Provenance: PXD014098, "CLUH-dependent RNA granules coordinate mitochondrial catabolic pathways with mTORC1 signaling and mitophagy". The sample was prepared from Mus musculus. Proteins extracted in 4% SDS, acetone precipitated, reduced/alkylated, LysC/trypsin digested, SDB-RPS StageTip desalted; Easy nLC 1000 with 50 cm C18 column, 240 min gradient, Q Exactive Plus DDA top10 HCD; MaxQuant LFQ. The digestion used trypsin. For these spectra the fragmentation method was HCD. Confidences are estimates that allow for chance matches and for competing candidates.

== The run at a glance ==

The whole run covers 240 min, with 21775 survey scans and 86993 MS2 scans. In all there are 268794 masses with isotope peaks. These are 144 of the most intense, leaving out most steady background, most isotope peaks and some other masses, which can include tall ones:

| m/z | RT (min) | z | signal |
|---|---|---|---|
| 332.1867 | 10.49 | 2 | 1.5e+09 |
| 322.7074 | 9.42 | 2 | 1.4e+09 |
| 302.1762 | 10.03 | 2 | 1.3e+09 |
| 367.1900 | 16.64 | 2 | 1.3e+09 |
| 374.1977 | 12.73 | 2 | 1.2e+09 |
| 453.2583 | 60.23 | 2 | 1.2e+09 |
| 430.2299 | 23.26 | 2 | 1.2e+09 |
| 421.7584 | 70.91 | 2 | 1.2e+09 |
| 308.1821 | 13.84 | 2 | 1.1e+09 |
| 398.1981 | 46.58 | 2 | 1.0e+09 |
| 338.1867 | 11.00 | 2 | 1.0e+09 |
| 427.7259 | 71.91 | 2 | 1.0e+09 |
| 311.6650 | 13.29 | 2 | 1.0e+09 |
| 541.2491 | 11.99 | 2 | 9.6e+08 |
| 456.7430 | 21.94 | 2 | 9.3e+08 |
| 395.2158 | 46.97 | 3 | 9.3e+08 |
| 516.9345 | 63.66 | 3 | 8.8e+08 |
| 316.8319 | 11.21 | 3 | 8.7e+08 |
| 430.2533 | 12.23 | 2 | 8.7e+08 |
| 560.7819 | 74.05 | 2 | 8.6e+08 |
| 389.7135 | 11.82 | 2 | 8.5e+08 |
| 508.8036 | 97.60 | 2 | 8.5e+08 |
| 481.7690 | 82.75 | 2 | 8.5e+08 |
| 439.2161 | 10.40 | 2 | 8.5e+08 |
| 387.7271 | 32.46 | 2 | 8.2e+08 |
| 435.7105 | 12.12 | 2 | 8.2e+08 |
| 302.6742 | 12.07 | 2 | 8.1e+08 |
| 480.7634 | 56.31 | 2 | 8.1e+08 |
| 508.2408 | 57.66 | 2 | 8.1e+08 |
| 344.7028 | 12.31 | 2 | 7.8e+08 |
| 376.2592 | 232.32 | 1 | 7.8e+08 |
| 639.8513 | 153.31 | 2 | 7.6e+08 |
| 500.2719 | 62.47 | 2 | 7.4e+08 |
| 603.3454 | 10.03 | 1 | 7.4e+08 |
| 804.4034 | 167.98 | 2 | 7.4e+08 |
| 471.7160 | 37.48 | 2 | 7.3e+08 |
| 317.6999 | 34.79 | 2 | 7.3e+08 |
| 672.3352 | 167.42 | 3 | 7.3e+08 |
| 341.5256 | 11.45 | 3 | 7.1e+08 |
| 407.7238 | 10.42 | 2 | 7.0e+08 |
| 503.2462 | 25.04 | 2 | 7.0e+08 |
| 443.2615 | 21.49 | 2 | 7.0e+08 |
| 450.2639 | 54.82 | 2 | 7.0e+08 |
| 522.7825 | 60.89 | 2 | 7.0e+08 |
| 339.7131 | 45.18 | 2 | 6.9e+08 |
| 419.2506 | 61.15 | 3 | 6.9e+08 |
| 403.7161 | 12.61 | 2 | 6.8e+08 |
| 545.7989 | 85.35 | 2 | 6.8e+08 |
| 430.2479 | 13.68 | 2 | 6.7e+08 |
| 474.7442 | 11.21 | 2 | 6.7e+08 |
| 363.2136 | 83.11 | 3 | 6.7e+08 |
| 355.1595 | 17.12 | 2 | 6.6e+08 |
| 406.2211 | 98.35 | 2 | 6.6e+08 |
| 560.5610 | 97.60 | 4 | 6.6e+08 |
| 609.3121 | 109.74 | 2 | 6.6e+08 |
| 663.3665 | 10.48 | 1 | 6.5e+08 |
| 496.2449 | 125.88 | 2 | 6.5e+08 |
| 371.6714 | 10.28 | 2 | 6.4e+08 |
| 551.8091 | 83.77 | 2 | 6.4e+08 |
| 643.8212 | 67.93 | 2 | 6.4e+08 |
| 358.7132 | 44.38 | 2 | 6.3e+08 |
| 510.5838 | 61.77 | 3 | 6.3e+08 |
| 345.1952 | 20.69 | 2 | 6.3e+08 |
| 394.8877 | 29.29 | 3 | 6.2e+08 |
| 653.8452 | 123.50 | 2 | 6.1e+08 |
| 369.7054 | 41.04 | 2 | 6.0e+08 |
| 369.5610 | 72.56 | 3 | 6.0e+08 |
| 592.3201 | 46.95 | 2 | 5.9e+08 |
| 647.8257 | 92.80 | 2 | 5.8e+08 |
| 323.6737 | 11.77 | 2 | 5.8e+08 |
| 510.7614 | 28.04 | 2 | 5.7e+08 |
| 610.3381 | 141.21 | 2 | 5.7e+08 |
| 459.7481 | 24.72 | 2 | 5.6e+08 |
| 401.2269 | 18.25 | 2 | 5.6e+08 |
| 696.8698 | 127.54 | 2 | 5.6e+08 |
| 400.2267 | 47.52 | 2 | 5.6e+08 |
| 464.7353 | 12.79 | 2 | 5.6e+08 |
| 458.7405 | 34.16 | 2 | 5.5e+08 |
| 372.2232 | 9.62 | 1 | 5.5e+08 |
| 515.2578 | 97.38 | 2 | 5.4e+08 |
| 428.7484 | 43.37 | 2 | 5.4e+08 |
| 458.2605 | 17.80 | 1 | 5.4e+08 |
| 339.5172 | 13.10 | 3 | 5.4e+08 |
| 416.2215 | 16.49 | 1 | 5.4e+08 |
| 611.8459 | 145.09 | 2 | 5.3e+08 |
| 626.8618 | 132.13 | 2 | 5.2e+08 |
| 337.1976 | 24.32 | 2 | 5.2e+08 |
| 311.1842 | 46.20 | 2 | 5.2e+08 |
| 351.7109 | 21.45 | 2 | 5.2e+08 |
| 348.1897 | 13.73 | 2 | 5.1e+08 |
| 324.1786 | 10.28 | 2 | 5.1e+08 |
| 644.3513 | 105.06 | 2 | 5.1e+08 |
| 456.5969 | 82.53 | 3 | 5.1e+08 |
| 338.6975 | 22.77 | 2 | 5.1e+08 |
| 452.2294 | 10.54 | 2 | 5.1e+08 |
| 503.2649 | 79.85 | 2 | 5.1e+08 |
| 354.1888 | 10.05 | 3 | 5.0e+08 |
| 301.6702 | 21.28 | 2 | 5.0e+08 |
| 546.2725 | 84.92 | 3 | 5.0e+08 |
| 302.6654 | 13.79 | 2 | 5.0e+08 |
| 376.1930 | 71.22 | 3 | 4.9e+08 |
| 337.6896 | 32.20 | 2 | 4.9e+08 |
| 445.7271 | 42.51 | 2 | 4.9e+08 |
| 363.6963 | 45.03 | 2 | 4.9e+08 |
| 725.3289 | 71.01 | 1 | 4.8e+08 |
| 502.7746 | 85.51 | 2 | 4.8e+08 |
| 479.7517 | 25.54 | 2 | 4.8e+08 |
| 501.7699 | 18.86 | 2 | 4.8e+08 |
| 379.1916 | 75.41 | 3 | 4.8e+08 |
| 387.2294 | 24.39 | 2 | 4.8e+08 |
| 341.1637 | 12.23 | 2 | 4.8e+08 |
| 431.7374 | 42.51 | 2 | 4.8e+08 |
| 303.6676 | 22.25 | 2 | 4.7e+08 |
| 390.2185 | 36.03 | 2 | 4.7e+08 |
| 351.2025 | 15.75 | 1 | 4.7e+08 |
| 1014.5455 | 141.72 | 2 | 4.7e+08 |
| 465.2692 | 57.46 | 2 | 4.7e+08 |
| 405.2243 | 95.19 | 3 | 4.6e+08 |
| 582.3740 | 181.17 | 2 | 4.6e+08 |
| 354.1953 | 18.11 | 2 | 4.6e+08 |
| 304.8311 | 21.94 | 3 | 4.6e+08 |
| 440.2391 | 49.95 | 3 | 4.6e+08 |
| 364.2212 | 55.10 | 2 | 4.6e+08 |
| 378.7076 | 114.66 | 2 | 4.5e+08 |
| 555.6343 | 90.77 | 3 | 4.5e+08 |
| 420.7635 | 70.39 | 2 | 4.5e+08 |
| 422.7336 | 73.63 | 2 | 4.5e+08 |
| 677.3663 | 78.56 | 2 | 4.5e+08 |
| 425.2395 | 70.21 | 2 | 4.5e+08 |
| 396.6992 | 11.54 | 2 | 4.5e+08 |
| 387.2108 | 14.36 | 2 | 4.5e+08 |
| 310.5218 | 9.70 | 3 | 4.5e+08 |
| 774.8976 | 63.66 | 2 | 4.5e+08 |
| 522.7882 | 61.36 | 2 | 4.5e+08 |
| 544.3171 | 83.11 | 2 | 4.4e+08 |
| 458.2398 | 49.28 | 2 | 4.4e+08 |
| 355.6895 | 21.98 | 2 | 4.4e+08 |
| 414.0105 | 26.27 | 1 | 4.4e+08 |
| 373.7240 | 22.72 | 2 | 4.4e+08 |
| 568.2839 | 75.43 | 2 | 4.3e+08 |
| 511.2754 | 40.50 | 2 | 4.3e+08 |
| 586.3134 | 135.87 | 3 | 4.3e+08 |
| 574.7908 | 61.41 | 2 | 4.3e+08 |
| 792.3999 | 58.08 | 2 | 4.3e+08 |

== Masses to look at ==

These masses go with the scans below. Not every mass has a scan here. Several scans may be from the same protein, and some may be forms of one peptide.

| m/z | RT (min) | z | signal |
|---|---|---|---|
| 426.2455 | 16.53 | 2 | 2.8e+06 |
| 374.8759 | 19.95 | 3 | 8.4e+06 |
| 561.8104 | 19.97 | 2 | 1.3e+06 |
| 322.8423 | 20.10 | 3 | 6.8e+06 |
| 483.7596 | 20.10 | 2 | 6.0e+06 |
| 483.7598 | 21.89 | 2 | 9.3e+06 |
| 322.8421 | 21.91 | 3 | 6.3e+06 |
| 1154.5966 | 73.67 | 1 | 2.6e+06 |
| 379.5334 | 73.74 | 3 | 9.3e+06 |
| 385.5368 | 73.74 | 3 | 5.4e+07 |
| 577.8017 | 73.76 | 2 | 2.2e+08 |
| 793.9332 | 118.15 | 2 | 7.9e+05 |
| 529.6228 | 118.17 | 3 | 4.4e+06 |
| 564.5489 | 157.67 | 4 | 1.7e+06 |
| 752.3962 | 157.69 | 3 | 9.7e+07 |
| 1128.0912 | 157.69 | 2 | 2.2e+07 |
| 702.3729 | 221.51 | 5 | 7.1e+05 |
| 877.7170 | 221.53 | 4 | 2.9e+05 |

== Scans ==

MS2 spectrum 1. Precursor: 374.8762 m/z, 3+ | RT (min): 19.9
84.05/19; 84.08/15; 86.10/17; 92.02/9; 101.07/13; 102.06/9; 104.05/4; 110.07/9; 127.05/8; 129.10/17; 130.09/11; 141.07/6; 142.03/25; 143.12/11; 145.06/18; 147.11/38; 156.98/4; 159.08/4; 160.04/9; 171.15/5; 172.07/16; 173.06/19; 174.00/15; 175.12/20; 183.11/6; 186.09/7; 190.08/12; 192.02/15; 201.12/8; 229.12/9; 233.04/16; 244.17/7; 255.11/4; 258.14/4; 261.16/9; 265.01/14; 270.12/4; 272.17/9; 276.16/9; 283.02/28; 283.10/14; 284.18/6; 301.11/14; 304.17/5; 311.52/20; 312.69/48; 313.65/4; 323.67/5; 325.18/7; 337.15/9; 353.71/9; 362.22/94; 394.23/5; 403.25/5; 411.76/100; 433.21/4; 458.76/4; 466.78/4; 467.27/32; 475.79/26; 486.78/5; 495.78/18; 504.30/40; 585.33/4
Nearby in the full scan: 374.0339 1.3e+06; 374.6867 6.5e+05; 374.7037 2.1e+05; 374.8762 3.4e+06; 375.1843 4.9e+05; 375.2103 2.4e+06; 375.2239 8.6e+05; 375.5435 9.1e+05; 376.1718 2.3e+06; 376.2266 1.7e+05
Proposed sequence: N[Deamidated]GQVVGHVRR [secure, 99%]
Protein: Sarcosine dehydrogenase, mitochondrial (Sardh, Q99LB7)
Peak labels: 84.05 immonium Q-NH3, 101.07 immonium Q, 110.07 immonium H, 145.06 a2, 173.06 b2, 175.12 y1, 186.09 internal GQ, 283.10 b3-H2O, 284.18 y4++, 301.11 b3, 304.17 y5-NH3++, 312.69 y5++, 353.71 y6-NH3++, 362.22 y6++, 403.25 y7-NH3++, 411.76 y7++, 467.27 y8-NH3++, 475.79 y8++, 495.78 y9-NH3++, 504.30 y9++

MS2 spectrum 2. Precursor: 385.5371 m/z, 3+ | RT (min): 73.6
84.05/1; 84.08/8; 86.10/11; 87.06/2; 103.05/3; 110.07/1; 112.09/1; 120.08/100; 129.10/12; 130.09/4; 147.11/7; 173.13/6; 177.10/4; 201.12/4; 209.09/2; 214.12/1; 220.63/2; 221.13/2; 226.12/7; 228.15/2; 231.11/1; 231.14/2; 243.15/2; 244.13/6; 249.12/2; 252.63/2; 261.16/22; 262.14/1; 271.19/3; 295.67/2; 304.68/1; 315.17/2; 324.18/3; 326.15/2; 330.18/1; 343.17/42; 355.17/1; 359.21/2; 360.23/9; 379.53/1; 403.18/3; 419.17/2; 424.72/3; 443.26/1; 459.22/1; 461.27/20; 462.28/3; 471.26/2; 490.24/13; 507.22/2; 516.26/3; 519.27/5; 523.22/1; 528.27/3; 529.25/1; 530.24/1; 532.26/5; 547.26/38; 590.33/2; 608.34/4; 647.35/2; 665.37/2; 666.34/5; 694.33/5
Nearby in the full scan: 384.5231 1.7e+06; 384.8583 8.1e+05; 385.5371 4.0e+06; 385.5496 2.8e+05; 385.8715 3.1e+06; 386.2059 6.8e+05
Proposed sequence: RADFGFTVNK [secure, 99%]
Protein: Sarcosine dehydrogenase, mitochondrial (Sardh, Q99LB7)
Peak labels: 84.08 immonium K-NH3, 87.06 immonium N, 112.09 immonium R-NH3, 120.08 immonium F, 129.10 y1-H2O, 130.09 y1-NH3, 147.11 y1, 173.13 internal TV-CO, 201.12 internal TV, 214.12 internal VN, 221.13 internal FT-CO, 228.15 b2, 231.11 internal FT-H2O, 231.14 y4++, 243.15 y2-H2O, 244.13 y2-NH3, 249.12 internal FT, 261.16 y2, 295.67 y5-H2O++, 304.68 y5++, 315.17 internal TVN, 324.18 y6-H2O++, 326.15 b3-NH3, 343.17 b3, 360.23 y3, 379.53 parent-H2O+++, 443.26 y4-H2O, 461.27 y4, 490.24 b4, 519.27 a5, 529.25 b5-H2O, 530.24 b5-NH3, 547.26 b5, 590.33 y5-H2O, 608.34 y5, 647.35 y6-H2O, 665.37 y6, 666.34 a6, 694.33 b6

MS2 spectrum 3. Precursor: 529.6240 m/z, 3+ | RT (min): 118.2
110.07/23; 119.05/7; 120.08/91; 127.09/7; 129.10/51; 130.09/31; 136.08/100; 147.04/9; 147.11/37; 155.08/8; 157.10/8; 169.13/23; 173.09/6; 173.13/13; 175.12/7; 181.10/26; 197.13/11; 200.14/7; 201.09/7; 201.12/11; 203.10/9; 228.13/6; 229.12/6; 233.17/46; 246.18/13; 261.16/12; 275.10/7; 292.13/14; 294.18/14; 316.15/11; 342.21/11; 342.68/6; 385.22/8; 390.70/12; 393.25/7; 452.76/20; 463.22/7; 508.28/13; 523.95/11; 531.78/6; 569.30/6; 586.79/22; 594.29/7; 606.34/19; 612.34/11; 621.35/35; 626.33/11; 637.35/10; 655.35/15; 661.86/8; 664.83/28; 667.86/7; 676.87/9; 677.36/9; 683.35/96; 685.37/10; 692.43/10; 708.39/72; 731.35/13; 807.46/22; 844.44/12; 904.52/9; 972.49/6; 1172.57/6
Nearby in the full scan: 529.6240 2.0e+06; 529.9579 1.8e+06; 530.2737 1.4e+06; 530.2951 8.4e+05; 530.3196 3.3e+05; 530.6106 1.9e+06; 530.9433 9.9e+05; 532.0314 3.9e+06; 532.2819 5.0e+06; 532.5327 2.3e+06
Proposed sequence: IRDPSGGPVSLDFVK [secure, 99%]
Protein: Sarcosine dehydrogenase, mitochondrial (Sardh, Q99LB7)
Peak labels: 120.08 immonium F, 127.09 b2-NH3++, 129.10 y1-H2O, 130.09 y1-NH3, 147.11 y1, 155.08 internal GP, 173.13 internal SL-CO, 197.13 y3++, 201.12 internal SL, 229.12 internal LD, 246.18 y2, 316.15 internal SLD, 385.22 b3, 390.70 b8++, 393.25 y3, 452.76 y8++, 463.22 internal SLDF, 508.28 y4, 531.78 b11-NH3++, 569.30 b5, 626.33 b6, 655.35 a7, 683.35 b7, 708.39 y6, 807.46 y7

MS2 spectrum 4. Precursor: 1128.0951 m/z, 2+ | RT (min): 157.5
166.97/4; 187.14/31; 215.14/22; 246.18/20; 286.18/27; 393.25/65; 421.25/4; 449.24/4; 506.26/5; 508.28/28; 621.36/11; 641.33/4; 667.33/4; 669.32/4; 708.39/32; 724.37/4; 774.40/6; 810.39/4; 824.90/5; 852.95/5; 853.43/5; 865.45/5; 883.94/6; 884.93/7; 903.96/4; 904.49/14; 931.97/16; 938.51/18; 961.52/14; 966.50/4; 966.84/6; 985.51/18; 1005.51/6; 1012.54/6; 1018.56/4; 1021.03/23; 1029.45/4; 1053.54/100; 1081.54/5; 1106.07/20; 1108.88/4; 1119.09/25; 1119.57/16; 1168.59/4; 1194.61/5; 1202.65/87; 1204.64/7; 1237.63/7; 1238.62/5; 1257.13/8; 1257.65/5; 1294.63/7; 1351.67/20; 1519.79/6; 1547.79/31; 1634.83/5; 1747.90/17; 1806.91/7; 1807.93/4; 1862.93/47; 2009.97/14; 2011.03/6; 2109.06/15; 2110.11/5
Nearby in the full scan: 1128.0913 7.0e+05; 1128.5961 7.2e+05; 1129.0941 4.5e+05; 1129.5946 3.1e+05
Relative to scan 3, the neutral mass is about 668.33 Da heavier. Shared peaks include that scan's y2, y3, y4 and y6. Moved by the same mass: that scan's b3 to 1053.54 (b9 here), b5 to 1237.63 (b11 here), b6 to 1294.63 (b12 here), b7 to 1351.67 (b13 here).
Proposed sequence: TIAYGYIRDPSGGPVSLDFVK [secure, 99%]
Protein: Sarcosine dehydrogenase, mitochondrial (Sardh, Q99LB7)
Peak labels: 187.14 a2, 215.14 b2, 246.18 y2, 286.18 b3, 393.25 y3, 421.25 a4, 449.24 b4, 506.26 b5, 508.28 y4, 621.36 y5, 641.33 a6, 667.33 b13-H2O++, 669.32 b6, 708.39 y6, 774.40 b15++, 865.45 b17-H2O++, 903.96 y17++, 931.97 b18++, 938.51 b8, 961.52 y9, 985.51 y18++, 1005.51 b19++, 1018.56 y10, 1021.03 y19++, 1053.54 b9, 1119.09 parent-H2O++, 1119.57 parent-NH3++, 1202.65 y12, 1237.63 b11, 1294.63 b12, 1351.67 b13, 1519.79 a15, 1547.79 b15, 1634.83 b16, 1747.90 b17, 1862.93 b18, 2009.97 b19, 2109.06 b20

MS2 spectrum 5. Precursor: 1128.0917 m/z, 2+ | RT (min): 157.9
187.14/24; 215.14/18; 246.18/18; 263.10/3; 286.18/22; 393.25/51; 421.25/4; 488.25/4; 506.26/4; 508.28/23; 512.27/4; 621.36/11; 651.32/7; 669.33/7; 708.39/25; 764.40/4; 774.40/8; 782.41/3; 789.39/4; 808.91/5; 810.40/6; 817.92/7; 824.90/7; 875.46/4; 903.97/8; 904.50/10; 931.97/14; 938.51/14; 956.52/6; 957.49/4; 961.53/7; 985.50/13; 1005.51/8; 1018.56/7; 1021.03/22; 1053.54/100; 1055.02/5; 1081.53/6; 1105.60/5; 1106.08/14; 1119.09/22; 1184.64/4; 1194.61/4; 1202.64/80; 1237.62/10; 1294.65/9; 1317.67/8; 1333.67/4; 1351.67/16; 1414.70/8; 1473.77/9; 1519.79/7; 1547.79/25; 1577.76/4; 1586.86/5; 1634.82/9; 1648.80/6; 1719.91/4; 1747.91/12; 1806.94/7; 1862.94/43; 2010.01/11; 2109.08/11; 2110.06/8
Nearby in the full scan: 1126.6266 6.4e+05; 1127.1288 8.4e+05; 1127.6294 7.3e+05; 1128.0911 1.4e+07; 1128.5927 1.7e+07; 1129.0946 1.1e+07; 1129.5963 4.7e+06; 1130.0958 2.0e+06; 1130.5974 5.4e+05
Same precursor as scan 4 and at about the same time. Recurring here: that scan's y5, y6, y9, y10, y12, y17++, y18++ and y19++.
Proposed sequence: TIAYGYIRDPSGGPVSLDFVK [secure, 99%]
Protein: Sarcosine dehydrogenase, mitochondrial (Sardh, Q99LB7)
Peak labels: 187.14 a2, 215.14 b2, 246.18 y2, 263.10 internal DF, 286.18 b3, 393.25 y3, 488.25 b5-H2O, 506.26 b5, 508.28 y4, 512.27 internal PVSLD, 621.36 y5, 651.32 b6-H2O, 669.33 b6, 708.39 y6, 764.40 b7-H2O, 774.40 b15++, 782.41 b7, 808.91 b16-H2O++, 817.92 b16++, 875.46 y16++, 903.97 y17++, 931.97 b18++, 938.51 b8, 961.53 y9, 985.50 y18++, 1005.51 b19++, 1018.56 y10, 1021.03 y19++, 1053.54 b9, 1105.60 y11, 1119.09 parent-H2O++, 1184.64 y12-H2O, 1202.64 y12, 1237.62 b11, 1294.65 b12, 1317.67 y13, 1333.67 b13-H2O, 1351.67 b13, 1473.77 y14, 1519.79 a15, 1547.79 b15, 1586.86 y15, 1634.82 b16, 1719.91 a17, 1747.91 b17, 1806.94 y17, 1862.94 b18, 2010.01 b19, 2109.08 b20

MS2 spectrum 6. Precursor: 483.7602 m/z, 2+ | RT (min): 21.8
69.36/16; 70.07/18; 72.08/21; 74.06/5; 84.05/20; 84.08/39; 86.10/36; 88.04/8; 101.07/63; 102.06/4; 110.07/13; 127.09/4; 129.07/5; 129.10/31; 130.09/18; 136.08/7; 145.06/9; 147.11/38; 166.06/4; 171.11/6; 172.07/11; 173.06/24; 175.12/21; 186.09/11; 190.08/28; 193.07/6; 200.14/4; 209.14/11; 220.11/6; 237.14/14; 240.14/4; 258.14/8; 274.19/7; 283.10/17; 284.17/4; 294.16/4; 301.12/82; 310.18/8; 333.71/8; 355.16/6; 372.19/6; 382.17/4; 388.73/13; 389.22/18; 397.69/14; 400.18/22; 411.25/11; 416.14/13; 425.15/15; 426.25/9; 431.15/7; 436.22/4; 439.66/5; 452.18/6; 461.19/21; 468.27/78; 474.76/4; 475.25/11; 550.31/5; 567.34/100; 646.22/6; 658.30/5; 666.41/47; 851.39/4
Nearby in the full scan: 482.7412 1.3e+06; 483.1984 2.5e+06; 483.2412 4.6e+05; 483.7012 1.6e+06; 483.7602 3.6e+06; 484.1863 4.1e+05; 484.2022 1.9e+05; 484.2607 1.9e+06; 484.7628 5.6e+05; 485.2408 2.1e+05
Compared with scan 1, this peptide measures about 156.10 Da lighter. Shared peaks include that scan's b2, b3 and y1. Moved by the same mass, divided by the ion's charge: that scan's y6++ to 284.17 (y5++ here), y7++ to 333.71 (y6++ here), y9++ to 426.25 (y8++ here).
Proposed sequence: N[Deamidated]GQVVGHVR [secure, 99%]
Protein: Sarcosine dehydrogenase, mitochondrial (Sardh, Q99LB7)
Peak labels: 72.08 immonium V, 84.05 immonium Q-NH3, 88.04 a1, 101.07 immonium Q, 110.07 immonium H, 145.06 a2, 173.06 b2, 175.12 y1, 186.09 internal GQ, 209.14 internal HV-CO, 237.14 internal HV, 274.19 y2, 283.10 b3-H2O, 284.17 y5++, 294.16 internal VGH, 301.12 b3, 333.71 y6++, 372.19 a4, 382.17 b4-H2O, 389.22 y7-NH3++, 400.18 b4, 411.25 y3, 426.25 y8++, 468.27 y4, 474.76 parent-H2O++, 475.25 parent-NH3++, 550.31 y5-NH3, 567.34 y5, 666.41 y6

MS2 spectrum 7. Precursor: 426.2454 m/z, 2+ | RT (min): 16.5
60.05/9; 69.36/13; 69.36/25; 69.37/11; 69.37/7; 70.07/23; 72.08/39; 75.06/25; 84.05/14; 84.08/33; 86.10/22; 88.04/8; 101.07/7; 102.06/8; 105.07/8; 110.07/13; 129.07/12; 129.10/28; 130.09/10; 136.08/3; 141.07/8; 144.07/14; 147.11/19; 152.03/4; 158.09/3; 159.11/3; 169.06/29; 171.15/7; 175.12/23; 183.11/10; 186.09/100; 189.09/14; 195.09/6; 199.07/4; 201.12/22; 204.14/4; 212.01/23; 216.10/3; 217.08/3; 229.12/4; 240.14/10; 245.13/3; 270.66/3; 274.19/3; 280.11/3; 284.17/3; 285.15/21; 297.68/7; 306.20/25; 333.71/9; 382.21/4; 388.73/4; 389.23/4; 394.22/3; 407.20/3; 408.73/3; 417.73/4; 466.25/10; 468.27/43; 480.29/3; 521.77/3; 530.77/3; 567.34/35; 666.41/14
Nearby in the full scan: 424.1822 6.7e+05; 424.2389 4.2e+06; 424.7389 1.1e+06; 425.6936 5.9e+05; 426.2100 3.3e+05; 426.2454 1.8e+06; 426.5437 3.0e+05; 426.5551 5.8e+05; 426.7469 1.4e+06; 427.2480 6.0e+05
Relative to scan 6, the neutral mass is about 115.03 Da lighter. The peaks in common include that scan's y1, y2, y4, y5, y5++, y6 and y6++. Moved by the same mass: scan 6's b3 to 186.09 (b2 here), b4 to 285.15 (b3 here).
Proposed sequence: GQVVGHVR [secure, 98%]
Protein: Sarcosine dehydrogenase, mitochondrial (Sardh, Q99LB7)
Peak labels: 72.08 immonium V, 84.05 immonium Q-NH3, 101.07 immonium Q, 110.07 immonium H, 158.09 a2, 169.06 b2-NH3, 175.12 y1, 186.09 b2, 195.09 internal GH, 274.19 y2, 284.17 y5++, 285.15 b3, 333.71 y6++, 389.23 y7-NH3++, 394.22 y3-NH3, 417.73 parent-NH3++, 468.27 y4, 567.34 y5, 666.41 y6

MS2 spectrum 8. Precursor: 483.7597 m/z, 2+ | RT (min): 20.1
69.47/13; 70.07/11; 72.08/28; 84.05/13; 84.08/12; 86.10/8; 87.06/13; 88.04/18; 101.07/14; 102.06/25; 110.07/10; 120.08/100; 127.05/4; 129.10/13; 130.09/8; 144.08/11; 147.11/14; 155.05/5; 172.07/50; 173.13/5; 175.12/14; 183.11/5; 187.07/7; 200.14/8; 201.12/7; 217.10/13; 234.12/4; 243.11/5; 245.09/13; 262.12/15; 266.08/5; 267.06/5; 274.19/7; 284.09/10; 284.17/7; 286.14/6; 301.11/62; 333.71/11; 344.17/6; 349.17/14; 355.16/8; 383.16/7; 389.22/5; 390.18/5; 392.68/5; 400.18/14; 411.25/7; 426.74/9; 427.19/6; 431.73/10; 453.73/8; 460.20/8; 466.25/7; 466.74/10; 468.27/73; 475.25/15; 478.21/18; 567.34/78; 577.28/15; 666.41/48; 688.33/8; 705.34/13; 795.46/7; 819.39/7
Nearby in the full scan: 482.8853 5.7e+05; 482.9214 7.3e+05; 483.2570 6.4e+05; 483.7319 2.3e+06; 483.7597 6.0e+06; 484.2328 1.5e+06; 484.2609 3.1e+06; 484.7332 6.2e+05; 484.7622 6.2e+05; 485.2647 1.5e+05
The same precursor as scan 6, but 2 min earlier. A modification may sit on another residue here, which would move the fragments between the two sites. Recurring here: scan 6's y1, y2, y3, y4, y5, y5++, y6 and y6++.
Proposed sequence: NGQ[Deamidated]VVGHVR [secure, 99%]
Protein: Sarcosine dehydrogenase, mitochondrial (Sardh, Q99LB7)
Peak labels: 72.08 immonium V, 87.06 a1, 110.07 immonium H, 144.08 a2, 155.05 b2-NH3, 172.07 b2, 175.12 y1, 187.07 internal GQ[Deamidated], 274.19 y2, 284.09 b3-NH3, 284.17 y5++, 286.14 internal GQ[Deamidated]V, 301.11 b3, 333.71 y6++, 383.16 b4-NH3, 400.18 b4, 411.25 y3, 426.74 y8++, 468.27 y4, 475.25 parent-NH3++, 567.34 y5, 666.41 y6, 795.46 y7

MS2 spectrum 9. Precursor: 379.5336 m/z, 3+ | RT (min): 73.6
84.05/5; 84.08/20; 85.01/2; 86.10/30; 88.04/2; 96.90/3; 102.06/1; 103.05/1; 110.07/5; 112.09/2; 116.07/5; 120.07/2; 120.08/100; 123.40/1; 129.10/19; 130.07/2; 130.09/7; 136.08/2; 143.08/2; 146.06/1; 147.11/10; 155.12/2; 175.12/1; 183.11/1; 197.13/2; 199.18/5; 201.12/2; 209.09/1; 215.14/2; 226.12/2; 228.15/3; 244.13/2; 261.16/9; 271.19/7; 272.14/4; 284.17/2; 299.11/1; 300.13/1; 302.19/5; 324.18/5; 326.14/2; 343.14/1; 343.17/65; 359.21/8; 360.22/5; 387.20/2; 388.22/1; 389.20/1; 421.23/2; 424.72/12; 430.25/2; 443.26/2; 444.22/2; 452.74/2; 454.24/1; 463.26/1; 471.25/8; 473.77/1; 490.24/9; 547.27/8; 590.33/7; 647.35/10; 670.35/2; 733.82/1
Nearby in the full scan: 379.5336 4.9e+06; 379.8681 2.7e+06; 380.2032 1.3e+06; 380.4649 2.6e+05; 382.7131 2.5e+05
Relative to scan 2, the neutral mass is about 18.01 Da lighter. Recurring here: scan 2's b2, b3, b4, b5, y1, y2 and y3. Shifted by that mass: that scan's y4 to 443.26, y5 to 590.33, y6 to 647.35.
Proposed sequence: RADFGFT[Dehydrated]VNK [probable, 90%]
Protein: Sarcosine dehydrogenase, mitochondrial (Sardh, Q99LB7)
Peak labels: 84.08 immonium K-NH3, 88.04 immonium D, 112.09 immonium R-NH3, 120.08 immonium F, 129.10 y1-H2O, 130.09 y1-NH3, 147.11 y1, 155.12 internal T[Dehydrated]V-CO, 183.11 internal T[Dehydrated]V, 228.15 b2, 244.13 y2-NH3, 261.16 y2, 324.18 y6++, 326.14 b3-NH3, 343.17 b3, 360.22 y3, 387.20 internal GFT[Dehydrated]V, 389.20 y7-NH3++, 443.26 y4, 444.22 internal FT[Dehydrated]VN, 490.24 b4, 547.27 b5, 590.33 y5, 647.35 y6

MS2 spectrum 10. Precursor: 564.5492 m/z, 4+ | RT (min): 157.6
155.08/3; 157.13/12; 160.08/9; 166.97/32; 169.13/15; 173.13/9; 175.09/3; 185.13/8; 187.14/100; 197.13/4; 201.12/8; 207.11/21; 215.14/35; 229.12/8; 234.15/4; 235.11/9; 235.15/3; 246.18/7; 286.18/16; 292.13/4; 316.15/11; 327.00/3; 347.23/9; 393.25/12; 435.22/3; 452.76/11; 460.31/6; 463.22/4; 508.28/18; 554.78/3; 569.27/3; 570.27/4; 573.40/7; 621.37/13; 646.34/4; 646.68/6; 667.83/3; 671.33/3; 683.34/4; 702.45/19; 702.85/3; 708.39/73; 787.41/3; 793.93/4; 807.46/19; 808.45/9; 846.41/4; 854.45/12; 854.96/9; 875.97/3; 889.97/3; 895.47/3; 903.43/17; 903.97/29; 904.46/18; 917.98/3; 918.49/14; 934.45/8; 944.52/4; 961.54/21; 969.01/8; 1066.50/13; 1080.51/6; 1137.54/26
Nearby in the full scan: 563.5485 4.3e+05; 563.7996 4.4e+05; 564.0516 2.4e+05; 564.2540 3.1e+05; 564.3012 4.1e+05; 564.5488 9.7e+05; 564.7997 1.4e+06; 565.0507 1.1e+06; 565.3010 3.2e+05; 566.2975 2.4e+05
The same neutral mass as scan 5, at another charge and at about the same time. Recurring here: scan 5's b2, b3, y2, y3, y4, y6, y9 and y17++.
Proposed sequence: TIAYGYIRDPSGGPVSLDFVK [secure, 99%]
Protein: Sarcosine dehydrogenase, mitochondrial (Sardh, Q99LB7)
Peak labels: 155.08 internal GP, 157.13 internal IA-CO, 173.13 internal SL-CO, 185.13 internal IA, 187.14 a2, 197.13 y3++, 201.12 internal SL, 207.11 internal AY-CO, 215.14 b2, 235.11 internal AY, 246.18 y2, 286.18 b3, 292.13 internal AYG, 316.15 internal SLD, 393.25 y3, 452.76 y8++, 463.22 internal SLDF, 508.28 y4, 667.83 b13-NH3++, 708.39 y6, 793.93 y15++, 807.46 y7, 895.47 y17-NH3++, 903.97 y17++, 944.52 y9-NH3, 961.54 y9

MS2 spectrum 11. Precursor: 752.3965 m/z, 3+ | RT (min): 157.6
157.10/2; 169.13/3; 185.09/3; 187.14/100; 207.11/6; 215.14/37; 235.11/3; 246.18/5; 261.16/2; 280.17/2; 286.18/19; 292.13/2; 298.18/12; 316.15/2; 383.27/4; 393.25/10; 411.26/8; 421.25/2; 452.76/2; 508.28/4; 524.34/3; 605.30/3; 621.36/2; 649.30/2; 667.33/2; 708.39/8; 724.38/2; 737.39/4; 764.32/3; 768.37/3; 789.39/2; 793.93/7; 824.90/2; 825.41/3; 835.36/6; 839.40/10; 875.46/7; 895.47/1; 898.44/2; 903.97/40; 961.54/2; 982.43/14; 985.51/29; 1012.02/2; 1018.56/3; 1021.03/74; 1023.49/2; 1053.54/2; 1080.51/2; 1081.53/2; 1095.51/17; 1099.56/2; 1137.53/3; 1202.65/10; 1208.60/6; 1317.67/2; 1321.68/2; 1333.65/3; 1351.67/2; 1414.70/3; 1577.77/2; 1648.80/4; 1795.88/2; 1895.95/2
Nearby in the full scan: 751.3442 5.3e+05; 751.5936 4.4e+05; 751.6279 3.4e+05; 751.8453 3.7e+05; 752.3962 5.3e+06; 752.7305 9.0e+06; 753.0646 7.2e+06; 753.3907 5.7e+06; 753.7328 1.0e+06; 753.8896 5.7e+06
Same neutral mass as scan 10, at another charge and at about the same time. The peaks in common include that scan's y2, y3, y4, y6, y8++, y9, y15++ and y17++.
Proposed sequence: TIAYGYIRDPSGGPVSLDFVK [secure, 99%]
Protein: Sarcosine dehydrogenase, mitochondrial (Sardh, Q99LB7)
Peak labels: 157.10 internal PS-CO, 185.09 internal PS, 187.14 a2, 207.11 internal AY-CO, 215.14 b2, 235.11 internal AY, 246.18 y2, 286.18 b3, 292.13 internal AYG, 316.15 internal SLD, 393.25 y3, 452.76 y8++, 508.28 y4, 621.36 y5, 667.33 b13-H2O++, 708.39 y6, 737.39 y14++, 793.93 y15++, 875.46 y16++, 895.47 y17-NH3++, 903.97 y17++, 961.54 y9, 985.51 y18++, 1012.02 y19-H2O++, 1018.56 y10, 1021.03 y19++, 1053.54 b9, 1202.65 y12, 1317.67 y13, 1333.65 b13-H2O, 1351.67 b13

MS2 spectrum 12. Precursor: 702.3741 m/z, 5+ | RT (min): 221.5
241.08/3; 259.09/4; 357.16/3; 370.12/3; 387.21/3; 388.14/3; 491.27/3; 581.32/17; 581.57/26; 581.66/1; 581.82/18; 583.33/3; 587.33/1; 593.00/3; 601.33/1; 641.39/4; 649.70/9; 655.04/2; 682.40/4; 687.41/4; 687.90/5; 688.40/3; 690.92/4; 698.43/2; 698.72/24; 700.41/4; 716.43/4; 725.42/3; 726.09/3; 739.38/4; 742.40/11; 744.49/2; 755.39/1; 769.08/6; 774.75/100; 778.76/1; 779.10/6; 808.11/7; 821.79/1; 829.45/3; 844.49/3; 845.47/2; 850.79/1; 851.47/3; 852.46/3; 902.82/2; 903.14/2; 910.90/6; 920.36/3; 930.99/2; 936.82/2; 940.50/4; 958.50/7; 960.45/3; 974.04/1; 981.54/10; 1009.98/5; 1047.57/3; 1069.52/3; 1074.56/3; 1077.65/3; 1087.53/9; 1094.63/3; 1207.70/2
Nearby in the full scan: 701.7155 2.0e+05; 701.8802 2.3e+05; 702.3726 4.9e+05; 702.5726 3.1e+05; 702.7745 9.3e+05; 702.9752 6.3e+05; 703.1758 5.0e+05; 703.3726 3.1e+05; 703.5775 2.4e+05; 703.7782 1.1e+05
Proposed sequence: LIC[Carbamidomethyl]LTVEEEVPMFGLEAIWRNGQVVGHVRR [probable, 90%]
Protein: Sarcosine dehydrogenase, mitochondrial (Sardh, Q99LB7)
Peak labels: 241.08 internal EE-H2O, 259.09 internal EE, 370.12 internal EEE-H2O, 387.21 b3, 388.14 internal EEE, 583.33 b5-H2O, 593.00 y15+++, 601.33 b5, 649.70 y17+++, 682.40 b6-H2O, 698.72 y18+++, 700.41 b6, 742.40 y19+++, 774.75 y20+++, 829.45 b7, 850.79 y22+++, 936.82 y24+++, 940.50 b8-H2O, 958.50 b8, 974.04 y17++, 1047.57 y18++, 1069.52 b9-H2O, 1087.53 b9

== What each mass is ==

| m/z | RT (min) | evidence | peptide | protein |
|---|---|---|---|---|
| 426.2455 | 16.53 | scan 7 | GQVVGHVR | Sardh |
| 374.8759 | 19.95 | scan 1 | N[Deamidated]GQVVGHVRR | Sardh |
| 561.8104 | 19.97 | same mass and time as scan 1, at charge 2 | N[Deamidated]GQVVGHVRR | Sardh |
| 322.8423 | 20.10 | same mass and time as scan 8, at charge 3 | NGQ[Deamidated]VVGHVR | Sardh |
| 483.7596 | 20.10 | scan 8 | NGQ[Deamidated]VVGHVR | Sardh |
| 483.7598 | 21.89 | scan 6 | N[Deamidated]GQVVGHVR | Sardh |
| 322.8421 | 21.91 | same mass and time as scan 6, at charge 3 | N[Deamidated]GQVVGHVR | Sardh |
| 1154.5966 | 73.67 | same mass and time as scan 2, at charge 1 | RADFGFTVNK | Sardh |
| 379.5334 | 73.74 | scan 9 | RADFGFT[Dehydrated]VNK | Sardh |
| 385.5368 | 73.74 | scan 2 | RADFGFTVNK | Sardh |
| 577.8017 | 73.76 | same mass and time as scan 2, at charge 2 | RADFGFTVNK | Sardh |
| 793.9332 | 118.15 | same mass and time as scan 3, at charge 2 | IRDPSGGPVSLDFVK | Sardh |
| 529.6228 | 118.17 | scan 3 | IRDPSGGPVSLDFVK | Sardh |
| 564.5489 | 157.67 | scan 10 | TIAYGYIRDPSGGPVSLDFVK | Sardh |
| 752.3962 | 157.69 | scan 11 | TIAYGYIRDPSGGPVSLDFVK | Sardh |
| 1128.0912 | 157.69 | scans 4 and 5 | TIAYGYIRDPSGGPVSLDFVK | Sardh |
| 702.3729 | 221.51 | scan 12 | LIC[Carbamidomethyl]LTVEEEVPMFGLEAIWRNGQVVGHVRR | Sardh |
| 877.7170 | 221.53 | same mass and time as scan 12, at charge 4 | LIC[Carbamidomethyl]LTVEEEVPMFGLEAIWRNGQVVGHVRR | Sardh |

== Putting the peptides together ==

- Scans 1, 2, 3, 4, 5, 6, 7, 8, 9, 10, 11 and 12: 7 peptides of Sarcosine dehydrogenase, mitochondrial (Sardh, Q99LB7). These scans cover residues 826-885 of its 919 residues.